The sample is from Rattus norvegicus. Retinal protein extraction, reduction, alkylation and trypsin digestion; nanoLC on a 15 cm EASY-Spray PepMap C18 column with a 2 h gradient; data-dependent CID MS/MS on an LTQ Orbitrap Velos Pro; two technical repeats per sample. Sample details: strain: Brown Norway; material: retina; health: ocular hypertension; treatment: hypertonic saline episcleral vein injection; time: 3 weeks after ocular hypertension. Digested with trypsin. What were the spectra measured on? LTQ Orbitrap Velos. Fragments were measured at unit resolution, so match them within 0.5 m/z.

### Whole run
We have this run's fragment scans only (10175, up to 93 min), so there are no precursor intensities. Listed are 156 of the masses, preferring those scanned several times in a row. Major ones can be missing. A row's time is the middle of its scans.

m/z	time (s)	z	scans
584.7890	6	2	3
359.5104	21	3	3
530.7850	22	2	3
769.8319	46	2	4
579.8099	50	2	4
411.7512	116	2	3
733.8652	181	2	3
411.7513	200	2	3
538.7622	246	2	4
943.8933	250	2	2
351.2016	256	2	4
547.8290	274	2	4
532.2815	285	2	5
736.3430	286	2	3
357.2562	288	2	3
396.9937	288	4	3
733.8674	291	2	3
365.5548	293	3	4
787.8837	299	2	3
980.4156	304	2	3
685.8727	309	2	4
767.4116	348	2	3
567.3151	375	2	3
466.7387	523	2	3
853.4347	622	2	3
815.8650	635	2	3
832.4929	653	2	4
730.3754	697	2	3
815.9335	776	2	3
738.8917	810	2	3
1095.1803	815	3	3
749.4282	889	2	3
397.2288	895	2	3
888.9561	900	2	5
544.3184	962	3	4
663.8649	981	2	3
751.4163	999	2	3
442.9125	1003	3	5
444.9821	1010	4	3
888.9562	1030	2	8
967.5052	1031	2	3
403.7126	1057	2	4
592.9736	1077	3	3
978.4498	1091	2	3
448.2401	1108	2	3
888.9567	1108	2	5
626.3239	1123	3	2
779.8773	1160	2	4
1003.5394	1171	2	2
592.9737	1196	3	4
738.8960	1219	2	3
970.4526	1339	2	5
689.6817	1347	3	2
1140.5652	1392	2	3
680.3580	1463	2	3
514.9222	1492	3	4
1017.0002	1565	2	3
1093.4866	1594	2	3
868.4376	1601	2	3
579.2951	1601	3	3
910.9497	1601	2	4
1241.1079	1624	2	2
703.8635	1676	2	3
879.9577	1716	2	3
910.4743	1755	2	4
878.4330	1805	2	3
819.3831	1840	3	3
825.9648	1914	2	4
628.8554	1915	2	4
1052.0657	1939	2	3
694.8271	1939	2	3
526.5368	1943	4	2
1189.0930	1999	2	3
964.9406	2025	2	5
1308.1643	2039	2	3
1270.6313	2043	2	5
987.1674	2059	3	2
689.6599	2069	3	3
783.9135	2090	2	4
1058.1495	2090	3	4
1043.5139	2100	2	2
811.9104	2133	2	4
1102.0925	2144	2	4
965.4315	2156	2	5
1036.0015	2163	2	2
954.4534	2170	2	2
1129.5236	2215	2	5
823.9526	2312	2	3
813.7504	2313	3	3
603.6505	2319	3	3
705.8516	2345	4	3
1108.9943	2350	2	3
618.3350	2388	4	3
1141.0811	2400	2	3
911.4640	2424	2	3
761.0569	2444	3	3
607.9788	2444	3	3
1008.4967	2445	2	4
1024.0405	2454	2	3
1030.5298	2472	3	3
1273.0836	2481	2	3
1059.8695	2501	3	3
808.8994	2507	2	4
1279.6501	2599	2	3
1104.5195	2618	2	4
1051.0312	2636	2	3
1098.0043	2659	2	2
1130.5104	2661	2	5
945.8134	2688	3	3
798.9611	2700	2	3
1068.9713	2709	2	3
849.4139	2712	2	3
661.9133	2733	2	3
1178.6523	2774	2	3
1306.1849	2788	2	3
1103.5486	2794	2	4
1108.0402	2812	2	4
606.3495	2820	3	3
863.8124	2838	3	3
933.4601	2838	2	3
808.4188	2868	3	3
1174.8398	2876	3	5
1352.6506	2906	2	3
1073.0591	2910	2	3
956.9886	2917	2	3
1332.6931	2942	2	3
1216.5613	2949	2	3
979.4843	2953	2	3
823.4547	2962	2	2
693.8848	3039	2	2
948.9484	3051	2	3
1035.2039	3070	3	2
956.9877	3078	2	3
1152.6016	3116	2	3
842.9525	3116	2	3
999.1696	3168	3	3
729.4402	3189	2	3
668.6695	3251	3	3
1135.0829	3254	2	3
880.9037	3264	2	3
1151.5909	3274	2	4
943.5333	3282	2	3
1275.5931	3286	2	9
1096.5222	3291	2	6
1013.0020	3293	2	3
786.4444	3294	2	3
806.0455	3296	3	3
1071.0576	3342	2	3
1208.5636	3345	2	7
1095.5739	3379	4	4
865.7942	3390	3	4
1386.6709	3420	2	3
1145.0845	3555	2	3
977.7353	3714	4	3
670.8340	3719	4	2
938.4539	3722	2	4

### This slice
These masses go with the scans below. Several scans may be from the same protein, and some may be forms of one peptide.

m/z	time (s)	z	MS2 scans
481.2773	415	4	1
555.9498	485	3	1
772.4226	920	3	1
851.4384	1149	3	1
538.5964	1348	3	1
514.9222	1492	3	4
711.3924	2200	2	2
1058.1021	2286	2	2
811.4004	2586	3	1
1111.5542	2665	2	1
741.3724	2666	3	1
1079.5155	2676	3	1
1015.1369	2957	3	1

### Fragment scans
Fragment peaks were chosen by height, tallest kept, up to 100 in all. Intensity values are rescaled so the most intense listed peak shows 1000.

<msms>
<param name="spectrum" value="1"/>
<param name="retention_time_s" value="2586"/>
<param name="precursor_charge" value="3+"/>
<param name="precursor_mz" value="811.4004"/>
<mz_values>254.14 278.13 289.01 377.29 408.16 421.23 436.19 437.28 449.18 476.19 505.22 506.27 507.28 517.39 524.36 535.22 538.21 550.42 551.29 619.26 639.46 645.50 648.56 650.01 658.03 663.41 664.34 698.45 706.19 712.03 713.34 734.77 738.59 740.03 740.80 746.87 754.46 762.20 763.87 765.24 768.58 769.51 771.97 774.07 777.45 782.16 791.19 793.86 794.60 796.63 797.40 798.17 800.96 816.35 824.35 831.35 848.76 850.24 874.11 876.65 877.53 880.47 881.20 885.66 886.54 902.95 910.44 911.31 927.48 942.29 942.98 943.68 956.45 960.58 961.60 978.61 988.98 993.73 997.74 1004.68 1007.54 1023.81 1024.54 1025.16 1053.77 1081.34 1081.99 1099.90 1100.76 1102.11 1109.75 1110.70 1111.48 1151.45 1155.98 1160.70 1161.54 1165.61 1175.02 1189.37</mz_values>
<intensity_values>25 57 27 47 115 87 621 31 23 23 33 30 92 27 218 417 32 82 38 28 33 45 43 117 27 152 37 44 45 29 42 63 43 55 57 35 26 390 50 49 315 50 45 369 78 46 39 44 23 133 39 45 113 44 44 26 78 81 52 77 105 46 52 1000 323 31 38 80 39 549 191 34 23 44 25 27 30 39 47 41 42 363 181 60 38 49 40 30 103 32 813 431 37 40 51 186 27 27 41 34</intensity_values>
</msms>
What it could be:
#1 ITGDYLC(cam)SPEENIYKIDFVR (confidence 99%)
What each peak is: {"421.23": "y3", "777.45": "y6", "1053.77": "y8", "762.20": "y12^2", "885.66": "y14^2", "942.29": "y15^2", "1023.81": "y16^2", "1109.75": "y18^2", "774.07": "y19^3", "550.42": "b5", "663.41": "b6", "910.44": "b8", "1007.54": "b9", "796.63": "y13-H2O^2", "1100.76": "y18-H2O^2", "551.29": "b5 M+1", "664.34": "b6 M+1"}

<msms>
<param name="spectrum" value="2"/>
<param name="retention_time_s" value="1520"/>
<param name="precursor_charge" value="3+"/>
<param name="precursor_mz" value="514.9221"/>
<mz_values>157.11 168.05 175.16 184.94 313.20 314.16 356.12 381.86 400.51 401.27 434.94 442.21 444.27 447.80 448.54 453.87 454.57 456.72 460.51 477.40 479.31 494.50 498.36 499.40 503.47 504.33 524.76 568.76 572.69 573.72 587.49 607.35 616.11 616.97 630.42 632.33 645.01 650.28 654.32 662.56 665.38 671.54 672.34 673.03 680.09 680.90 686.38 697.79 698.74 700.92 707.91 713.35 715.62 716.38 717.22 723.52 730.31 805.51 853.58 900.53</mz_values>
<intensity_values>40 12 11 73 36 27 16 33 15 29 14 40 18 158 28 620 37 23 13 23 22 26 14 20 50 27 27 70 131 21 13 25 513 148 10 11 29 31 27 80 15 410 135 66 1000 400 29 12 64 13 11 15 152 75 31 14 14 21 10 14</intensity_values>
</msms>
What it could be:
#1 (pyro)-QVTGEMTPPLHGHR (confidence 90%)
What each peak is: {"453.87": "b9-H2O^2", "616.11": "y11^2 or b12^2"}

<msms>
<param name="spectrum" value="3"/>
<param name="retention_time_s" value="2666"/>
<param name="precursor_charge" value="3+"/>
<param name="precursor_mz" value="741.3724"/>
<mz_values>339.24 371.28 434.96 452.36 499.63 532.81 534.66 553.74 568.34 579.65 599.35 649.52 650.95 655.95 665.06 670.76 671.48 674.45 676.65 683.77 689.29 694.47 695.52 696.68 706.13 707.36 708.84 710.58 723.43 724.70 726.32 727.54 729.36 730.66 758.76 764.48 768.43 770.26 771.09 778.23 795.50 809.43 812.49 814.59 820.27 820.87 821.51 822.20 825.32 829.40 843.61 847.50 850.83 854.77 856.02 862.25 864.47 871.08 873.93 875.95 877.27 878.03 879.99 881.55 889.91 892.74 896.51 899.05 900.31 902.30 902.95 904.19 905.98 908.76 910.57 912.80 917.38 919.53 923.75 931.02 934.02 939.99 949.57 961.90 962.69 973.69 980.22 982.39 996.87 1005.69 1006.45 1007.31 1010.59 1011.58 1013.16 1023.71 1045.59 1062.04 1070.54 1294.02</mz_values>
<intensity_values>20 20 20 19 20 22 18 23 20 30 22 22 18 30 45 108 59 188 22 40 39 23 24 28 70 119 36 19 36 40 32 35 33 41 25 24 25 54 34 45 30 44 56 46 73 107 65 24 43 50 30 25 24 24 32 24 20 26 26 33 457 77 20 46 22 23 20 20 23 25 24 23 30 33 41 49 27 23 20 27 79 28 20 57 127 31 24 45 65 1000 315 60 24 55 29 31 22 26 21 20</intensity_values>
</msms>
What it could be:
#1 VISGILTQGRC(cam)DIDEWMTK (confidence 99%)
What each peak is: {"809.43": "y6", "877.27": "y14^2", "1005.69": "y17^2", "670.76": "y17^3", "812.49": "b8", "707.36": "b13^2"}

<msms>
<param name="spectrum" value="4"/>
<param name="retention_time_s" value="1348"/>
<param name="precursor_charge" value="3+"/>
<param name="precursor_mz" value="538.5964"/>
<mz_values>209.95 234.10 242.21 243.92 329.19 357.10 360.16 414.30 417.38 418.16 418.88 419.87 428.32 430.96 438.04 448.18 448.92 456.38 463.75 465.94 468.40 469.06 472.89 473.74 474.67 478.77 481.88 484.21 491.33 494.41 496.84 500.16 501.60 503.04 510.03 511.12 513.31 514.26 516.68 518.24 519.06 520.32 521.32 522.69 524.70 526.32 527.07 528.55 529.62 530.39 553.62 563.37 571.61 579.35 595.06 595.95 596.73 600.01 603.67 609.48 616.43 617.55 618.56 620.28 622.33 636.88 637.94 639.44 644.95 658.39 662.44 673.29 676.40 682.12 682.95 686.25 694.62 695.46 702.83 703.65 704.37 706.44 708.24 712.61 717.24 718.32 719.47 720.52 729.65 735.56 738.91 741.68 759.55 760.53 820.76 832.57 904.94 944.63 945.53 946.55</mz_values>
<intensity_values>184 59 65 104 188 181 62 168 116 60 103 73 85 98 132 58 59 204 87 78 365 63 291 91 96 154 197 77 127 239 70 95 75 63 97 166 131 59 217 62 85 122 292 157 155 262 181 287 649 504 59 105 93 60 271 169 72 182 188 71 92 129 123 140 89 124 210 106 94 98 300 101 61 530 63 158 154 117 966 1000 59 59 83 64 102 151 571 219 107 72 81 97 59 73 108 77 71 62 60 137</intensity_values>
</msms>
What it could be: unidentified

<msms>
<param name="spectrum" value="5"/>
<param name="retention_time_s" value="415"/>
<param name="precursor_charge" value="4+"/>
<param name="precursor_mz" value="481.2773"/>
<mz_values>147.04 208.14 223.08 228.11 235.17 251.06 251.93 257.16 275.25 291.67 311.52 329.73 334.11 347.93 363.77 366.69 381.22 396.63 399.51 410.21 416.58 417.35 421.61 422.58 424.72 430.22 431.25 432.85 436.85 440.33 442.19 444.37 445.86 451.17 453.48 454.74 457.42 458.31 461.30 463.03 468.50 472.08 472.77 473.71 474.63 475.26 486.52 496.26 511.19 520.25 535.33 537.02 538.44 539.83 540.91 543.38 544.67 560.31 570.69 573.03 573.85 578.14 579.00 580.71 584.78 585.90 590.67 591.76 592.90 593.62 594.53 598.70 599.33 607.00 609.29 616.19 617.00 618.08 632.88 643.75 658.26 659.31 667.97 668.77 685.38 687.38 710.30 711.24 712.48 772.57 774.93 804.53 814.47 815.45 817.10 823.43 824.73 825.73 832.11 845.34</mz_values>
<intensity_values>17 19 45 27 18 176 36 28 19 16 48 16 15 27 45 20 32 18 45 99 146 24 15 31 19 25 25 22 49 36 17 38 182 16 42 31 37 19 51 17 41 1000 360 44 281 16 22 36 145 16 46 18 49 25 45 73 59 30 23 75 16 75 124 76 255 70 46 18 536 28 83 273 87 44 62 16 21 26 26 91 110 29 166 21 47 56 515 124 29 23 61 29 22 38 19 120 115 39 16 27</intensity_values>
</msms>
What it could be:
#1 AVSREDSVKPGAHLTVKK (confidence 95%)
What each peak is: {"584.78": "y16^3", "543.38": "b5", "658.26": "b6", "599.33": "b12^2", "667.97": "b13^2", "445.86": "b13^3", "824.73": "b16^2", "592.90": "b17^3", "659.31": "b6 M+1"}

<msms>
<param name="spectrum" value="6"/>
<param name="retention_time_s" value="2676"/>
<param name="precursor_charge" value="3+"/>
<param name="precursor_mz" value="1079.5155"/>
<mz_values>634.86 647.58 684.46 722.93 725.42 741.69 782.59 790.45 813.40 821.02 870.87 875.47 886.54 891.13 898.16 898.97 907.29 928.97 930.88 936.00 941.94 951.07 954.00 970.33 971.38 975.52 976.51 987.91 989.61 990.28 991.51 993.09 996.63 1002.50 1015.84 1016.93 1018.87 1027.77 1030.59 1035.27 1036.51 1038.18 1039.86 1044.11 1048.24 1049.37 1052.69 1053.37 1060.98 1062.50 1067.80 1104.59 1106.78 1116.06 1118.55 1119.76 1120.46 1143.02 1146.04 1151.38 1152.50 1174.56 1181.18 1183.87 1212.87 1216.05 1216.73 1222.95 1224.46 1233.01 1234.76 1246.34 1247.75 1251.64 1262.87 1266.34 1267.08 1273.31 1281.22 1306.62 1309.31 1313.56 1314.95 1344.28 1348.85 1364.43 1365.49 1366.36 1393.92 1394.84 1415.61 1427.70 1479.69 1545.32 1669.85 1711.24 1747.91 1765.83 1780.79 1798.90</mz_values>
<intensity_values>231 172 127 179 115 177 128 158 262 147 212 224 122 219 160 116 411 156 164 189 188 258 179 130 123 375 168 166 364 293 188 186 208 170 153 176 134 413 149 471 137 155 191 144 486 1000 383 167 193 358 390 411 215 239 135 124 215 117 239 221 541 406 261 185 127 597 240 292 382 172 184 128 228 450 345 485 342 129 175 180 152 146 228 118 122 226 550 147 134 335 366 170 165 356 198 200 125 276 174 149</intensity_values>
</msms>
What it could be:
#1 AAEDYGVTKTDMFQTVDLFEGKDMAAVQR (confidence 90%)
What each peak is: {"790.45": "y7", "975.52": "y9", "1104.59": "y10", "1251.64": "y11", "1479.69": "y13", "1216.05": "y21^2", "1266.34": "y22^2", "1344.28": "y24^2", "989.61": "y26^3", "1224.46": "b22^2", "976.51": "y9 M+1"}

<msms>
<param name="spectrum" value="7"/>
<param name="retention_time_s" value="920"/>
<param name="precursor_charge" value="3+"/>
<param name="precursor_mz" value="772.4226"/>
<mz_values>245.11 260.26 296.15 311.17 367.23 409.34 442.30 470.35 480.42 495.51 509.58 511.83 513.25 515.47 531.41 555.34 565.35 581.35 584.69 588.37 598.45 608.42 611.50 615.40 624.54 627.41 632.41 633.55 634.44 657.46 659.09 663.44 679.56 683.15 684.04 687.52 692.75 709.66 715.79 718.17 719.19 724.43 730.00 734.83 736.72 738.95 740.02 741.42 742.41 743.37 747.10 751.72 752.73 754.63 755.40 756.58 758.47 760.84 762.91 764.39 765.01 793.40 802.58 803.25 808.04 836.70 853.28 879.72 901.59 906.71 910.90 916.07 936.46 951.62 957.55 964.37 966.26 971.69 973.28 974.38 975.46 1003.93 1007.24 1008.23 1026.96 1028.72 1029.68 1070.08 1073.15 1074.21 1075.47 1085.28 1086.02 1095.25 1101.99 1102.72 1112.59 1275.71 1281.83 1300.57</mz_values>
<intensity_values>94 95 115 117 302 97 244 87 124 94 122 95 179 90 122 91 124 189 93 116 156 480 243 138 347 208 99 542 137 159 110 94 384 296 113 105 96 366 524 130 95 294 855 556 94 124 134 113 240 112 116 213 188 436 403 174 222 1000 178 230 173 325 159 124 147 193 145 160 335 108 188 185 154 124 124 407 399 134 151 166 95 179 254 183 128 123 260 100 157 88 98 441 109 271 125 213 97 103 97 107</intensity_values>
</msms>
What it could be:
#1 IGSLDNITHVPGGGNKKIETHK (confidence 99%)
What each peak is: {"627.41": "y5", "633.55": "y12^2", "683.15": "y13^2", "751.72": "y14^2", "973.28": "y18^2", "1029.68": "y19^2", "1073.15": "y20^2", "715.79": "y20^3", "734.83": "y21^3", "951.62": "b9", "901.59": "b18^2", "966.26": "b19^2", "1085.28": "b21^2"}

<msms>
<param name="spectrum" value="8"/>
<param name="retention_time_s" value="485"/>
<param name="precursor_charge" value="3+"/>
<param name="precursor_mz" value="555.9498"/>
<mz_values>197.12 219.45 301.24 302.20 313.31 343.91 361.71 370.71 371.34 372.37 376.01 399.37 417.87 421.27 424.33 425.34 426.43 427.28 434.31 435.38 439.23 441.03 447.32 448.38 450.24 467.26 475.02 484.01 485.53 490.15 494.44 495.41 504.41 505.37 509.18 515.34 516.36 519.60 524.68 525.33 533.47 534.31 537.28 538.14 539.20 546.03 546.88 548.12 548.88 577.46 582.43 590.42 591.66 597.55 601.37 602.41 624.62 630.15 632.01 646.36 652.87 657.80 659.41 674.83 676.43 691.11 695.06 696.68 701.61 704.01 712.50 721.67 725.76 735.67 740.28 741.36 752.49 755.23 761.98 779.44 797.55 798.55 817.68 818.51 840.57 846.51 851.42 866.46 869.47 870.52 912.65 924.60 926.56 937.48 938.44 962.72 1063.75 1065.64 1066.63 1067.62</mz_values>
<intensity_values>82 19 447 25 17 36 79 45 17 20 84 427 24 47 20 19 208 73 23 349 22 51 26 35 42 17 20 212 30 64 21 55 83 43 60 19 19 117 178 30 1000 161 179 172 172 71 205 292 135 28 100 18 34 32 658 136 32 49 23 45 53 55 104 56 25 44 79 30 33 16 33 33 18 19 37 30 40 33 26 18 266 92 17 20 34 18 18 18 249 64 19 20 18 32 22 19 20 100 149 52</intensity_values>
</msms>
What it could be:
#1 KGGGGTGPGAEPVPGASNR (confidence 99%)
What each peak is: {"376.01": "y3", "447.32": "y4", "504.41": "y5", "601.37": "y6", "301.24": "y6^2", "797.55": "y8", "399.37": "y8^2", "926.56": "y9", "740.28": "b10", "370.71": "b10^2", "869.47": "b11", "435.38": "b11^2", "484.01": "b12^2", "1065.64": "b13", "533.47": "b13^2", "426.43": "b11-H2O^2", "602.41": "y6 M+1", "798.55": "y8 M+1", "870.52": "b11 M+1"}

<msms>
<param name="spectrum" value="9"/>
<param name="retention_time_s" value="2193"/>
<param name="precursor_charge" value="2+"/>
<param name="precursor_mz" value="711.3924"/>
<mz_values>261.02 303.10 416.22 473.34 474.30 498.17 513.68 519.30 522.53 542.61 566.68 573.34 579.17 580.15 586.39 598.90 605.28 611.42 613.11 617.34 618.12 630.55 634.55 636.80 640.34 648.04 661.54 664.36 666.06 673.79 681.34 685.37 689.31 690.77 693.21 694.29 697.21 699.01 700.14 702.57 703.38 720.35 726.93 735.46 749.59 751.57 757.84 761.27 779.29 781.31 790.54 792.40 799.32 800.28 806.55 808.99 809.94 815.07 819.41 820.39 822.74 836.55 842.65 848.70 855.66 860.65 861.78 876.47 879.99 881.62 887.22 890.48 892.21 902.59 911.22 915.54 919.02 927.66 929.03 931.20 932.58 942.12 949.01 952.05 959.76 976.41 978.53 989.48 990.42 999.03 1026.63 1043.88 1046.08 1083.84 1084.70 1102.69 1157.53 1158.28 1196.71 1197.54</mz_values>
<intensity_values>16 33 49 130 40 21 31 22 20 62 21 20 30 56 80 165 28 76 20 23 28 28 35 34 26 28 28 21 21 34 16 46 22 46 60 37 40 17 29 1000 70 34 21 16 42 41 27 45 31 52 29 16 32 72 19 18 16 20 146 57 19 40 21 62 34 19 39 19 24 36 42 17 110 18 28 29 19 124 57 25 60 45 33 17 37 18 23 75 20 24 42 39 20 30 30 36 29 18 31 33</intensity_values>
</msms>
What it could be:
#1 QPIGPEDVLGLQR (confidence 99%)
What each peak is: {"303.10": "y2", "416.22": "y3", "473.34": "y4", "586.39": "y5", "685.37": "y6", "1026.63": "y9", "1196.71": "y11", "598.90": "y11^2", "605.28": "b6-NH3", "720.35": "b7-NH3", "819.41": "b8-NH3", "989.48": "b10-NH3", "702.57": "prec-H2O^2", "474.30": "y4 M+1", "820.39": "b8-NH3 M+1", "990.42": "b10-NH3 M+1"}

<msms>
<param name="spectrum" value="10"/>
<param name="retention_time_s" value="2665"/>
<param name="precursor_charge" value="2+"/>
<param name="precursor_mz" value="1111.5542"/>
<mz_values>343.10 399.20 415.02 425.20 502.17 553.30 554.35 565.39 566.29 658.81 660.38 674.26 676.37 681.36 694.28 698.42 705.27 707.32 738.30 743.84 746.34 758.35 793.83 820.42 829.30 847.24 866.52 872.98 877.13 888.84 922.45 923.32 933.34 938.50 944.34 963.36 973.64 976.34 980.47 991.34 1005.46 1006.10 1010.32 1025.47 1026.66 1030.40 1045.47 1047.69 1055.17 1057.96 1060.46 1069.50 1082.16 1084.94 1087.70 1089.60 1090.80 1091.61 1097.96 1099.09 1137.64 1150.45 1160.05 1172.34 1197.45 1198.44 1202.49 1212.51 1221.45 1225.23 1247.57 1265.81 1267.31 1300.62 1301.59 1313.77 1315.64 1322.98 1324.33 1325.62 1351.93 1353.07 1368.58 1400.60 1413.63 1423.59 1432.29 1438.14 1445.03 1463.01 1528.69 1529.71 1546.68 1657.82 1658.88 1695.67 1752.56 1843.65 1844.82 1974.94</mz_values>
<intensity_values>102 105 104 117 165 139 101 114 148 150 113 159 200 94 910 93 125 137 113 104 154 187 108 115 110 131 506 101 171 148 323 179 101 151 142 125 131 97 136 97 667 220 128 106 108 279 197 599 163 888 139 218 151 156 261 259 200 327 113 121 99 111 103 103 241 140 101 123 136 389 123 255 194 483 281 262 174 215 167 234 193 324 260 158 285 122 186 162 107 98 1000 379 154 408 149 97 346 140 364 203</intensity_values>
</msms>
What it could be:
#1 VISGILTQGRC(cam)DIDEWMTK (confidence 99%)
What each peak is: {"694.28": "y5", "922.45": "y7", "1197.45": "y9", "1752.56": "y14", "877.13": "y14^2", "1005.46": "y17^2", "1025.47": "b10", "1300.62": "b12", "1413.63": "b13", "1528.69": "b14", "1657.82": "b15", "1974.94": "b17", "565.39": "b6-H2O or y4", "923.32": "y7 M+1", "1198.44": "y9 M+1", "1301.59": "b12 M+1", "1529.71": "b14 M+1", "1658.88": "b15 M+1"}

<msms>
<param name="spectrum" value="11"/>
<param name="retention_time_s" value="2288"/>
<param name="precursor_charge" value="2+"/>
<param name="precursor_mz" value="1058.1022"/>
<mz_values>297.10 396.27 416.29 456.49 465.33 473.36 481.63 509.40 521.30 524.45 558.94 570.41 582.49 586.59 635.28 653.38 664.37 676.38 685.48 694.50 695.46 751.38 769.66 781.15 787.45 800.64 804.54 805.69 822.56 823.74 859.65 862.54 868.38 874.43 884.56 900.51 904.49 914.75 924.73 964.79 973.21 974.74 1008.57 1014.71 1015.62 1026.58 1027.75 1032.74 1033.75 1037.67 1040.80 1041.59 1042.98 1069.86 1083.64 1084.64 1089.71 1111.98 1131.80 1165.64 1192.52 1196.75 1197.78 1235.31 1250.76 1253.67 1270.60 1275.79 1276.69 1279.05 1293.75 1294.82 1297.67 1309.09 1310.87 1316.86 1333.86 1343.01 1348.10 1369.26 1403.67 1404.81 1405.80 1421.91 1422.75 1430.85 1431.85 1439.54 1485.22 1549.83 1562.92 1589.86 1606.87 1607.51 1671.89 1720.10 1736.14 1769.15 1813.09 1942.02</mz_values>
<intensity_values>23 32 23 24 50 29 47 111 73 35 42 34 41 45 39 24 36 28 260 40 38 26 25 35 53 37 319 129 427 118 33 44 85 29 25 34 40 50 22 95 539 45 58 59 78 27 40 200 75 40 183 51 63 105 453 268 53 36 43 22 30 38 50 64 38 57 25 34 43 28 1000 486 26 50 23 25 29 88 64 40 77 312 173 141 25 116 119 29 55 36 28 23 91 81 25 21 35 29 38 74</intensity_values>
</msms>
Against scan 9, the neutral mass is about 693.42 Da heavier. Shared peaks include scan 9's y3, y4, y6, y9 and y11.
What it could be:
#1 LGPLQGKQPIGPEDVLGLQR (confidence 99%)
What each peak is: {"416.29": "y3", "473.36": "y4", "685.48": "y6", "800.64": "y7", "1026.58": "y9", "1083.64": "y10", "1196.75": "y11", "1293.75": "y12", "1421.91": "y13", "1606.87": "y15", "868.38": "y16^2", "924.73": "y17^2", "973.21": "y18^2", "509.40": "b5", "694.50": "b7", "822.56": "b8", "1032.74": "b10", "1089.71": "b11", "1430.85": "b14", "1813.09": "b18", "1008.57": "y9-H2O", "1275.79": "y12-H2O", "1276.69": "y12-NH3", "1404.81": "y13-NH3", "1589.86": "y15-NH3", "1014.71": "b10-H2O", "1015.62": "b10-NH3", "823.74": "b8 M+1", "1033.75": "b10 M+1", "1084.64": "y10 M+1", "1294.82": "y12 M+1", "1405.80": "y13-NH3 M+1", "1422.75": "y13 M+1", "1431.85": "b14 M+1"}

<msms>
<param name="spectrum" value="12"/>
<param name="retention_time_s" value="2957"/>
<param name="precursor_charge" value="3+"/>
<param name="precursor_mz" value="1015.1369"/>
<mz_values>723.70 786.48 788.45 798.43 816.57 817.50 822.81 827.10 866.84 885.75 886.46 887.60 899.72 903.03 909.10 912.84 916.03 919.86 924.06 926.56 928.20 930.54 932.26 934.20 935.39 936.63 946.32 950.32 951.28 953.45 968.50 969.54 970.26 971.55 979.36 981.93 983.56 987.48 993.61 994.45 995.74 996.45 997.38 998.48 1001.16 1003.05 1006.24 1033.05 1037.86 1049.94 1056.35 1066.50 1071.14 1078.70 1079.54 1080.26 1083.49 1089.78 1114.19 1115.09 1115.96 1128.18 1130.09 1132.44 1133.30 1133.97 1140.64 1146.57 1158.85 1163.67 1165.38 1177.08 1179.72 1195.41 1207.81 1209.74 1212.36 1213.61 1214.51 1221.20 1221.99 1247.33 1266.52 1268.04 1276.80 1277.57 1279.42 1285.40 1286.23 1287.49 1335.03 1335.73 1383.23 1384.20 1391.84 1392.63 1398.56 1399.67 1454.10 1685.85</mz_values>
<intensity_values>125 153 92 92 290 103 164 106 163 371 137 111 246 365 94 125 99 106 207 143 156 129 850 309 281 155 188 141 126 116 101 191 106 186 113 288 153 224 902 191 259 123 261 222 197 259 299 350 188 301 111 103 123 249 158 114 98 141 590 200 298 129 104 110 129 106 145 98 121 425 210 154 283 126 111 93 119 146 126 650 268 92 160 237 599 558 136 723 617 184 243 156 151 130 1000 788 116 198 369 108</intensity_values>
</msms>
What it could be:
#1 M(ox)INVQDVAEC(cam)PHFSPFADELTDYVTK as its M+1 isotope (confidence 99%)
What each peak is: {"968.50": "y8", "1083.49": "y9", "885.75": "y15^2", "934.20": "y16^2", "1078.70": "y18^2", "1114.19": "y19^2", "1163.67": "y20^2", "1221.20": "y21^2", "1285.40": "y22^2", "1391.84": "y24^2", "822.81": "b14^2", "1037.86": "b18^2", "1209.74": "b21^2", "798.43": "b7-H2O", "1398.56": "y12 or b24^2"}

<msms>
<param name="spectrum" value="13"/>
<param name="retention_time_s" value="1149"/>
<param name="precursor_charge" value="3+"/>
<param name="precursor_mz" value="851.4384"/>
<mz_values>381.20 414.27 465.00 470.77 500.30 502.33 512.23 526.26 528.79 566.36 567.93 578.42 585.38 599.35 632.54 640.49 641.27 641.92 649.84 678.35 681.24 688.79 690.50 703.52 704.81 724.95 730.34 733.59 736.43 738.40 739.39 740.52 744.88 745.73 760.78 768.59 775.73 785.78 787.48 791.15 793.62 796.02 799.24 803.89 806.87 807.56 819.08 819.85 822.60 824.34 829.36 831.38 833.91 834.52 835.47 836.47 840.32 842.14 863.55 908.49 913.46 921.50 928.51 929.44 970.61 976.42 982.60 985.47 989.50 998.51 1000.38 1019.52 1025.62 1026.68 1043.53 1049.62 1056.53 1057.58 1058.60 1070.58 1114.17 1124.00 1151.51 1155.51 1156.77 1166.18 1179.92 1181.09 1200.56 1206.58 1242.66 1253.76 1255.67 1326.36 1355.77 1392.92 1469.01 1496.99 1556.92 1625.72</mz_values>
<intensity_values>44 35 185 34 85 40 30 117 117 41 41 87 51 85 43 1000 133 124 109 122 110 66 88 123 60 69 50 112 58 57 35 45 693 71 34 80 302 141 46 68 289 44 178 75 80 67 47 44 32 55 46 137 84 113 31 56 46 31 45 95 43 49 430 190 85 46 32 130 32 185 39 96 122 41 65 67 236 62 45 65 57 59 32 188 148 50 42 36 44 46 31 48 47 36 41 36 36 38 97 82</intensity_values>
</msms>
What it could be:
#1 ASAPKEQDLEGATVVGAPAEEQKAR (confidence 99%)
What each peak is: {"502.33": "y4", "831.38": "y7", "928.51": "y8", "465.00": "y8^2", "500.30": "y9^2", "1056.53": "y10", "528.79": "y10^2", "1155.51": "y11", "578.42": "y11^2", "1355.77": "y13", "678.35": "y13^2", "806.87": "y16^2", "863.55": "y17^2", "985.47": "y19^2", "1049.62": "y20^2", "599.35": "b12^2", "649.84": "b13^2", "793.62": "b24^3", "733.59": "y15-H2O^2", "566.36": "b6-H2O", "690.50": "b14-H2O^2", "768.59": "b16-H2O^2", "929.44": "y8 M+1", "1057.58": "y10 M+1"}

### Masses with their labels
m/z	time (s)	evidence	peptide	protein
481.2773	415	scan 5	AVSREDSVKPGAHLTVKK	Hnrnpa3
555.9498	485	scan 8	KGGGGTGPGAEPVPGASNR	Unc119
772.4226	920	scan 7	IGSLDNITHVPGGGNKKIETHK	Mapt
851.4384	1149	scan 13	ASAPKEQDLEGATVVGAPAEEQKAR	Mapt
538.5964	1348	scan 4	unknown	-
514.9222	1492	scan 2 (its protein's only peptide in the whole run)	(pyro)-QVTGEMTPPLHGHR	Robo3 (rests on one peptide)
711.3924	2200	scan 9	QPIGPEDVLGLQR	Unc119
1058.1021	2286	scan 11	LGPLQGKQPIGPEDVLGLQR	Unc119
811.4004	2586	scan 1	ITGDYLC(cam)SPEENIYKIDFVR	Unc119
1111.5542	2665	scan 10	VISGILTQGRC(cam)DIDEWMTK	Rs1
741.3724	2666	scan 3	VISGILTQGRC(cam)DIDEWMTK	Rs1
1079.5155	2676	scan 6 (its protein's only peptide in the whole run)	AAEDYGVTKTDMFQTVDLFEGKDMAAVQR	Tagln (rests on one peptide)
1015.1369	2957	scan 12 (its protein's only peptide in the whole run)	M(ox)INVQDVAEC(cam)PHFSPFADELTDYVTK as its M+1 isotope	Pde6b (rests on one peptide)

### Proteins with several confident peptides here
- Scans 1, 8, 9 and 11: 4 peptides of Protein unc-119 homolog A (Unc119, Q62885). These scans cover residues 5-23 and 51-90 of its 240 residues.
- Scans 7 and 13: 2 peptides of Microtubule-associated protein tau (Mapt, P19332). These scans cover residues 306-330 and 665-686 of its 752 residues.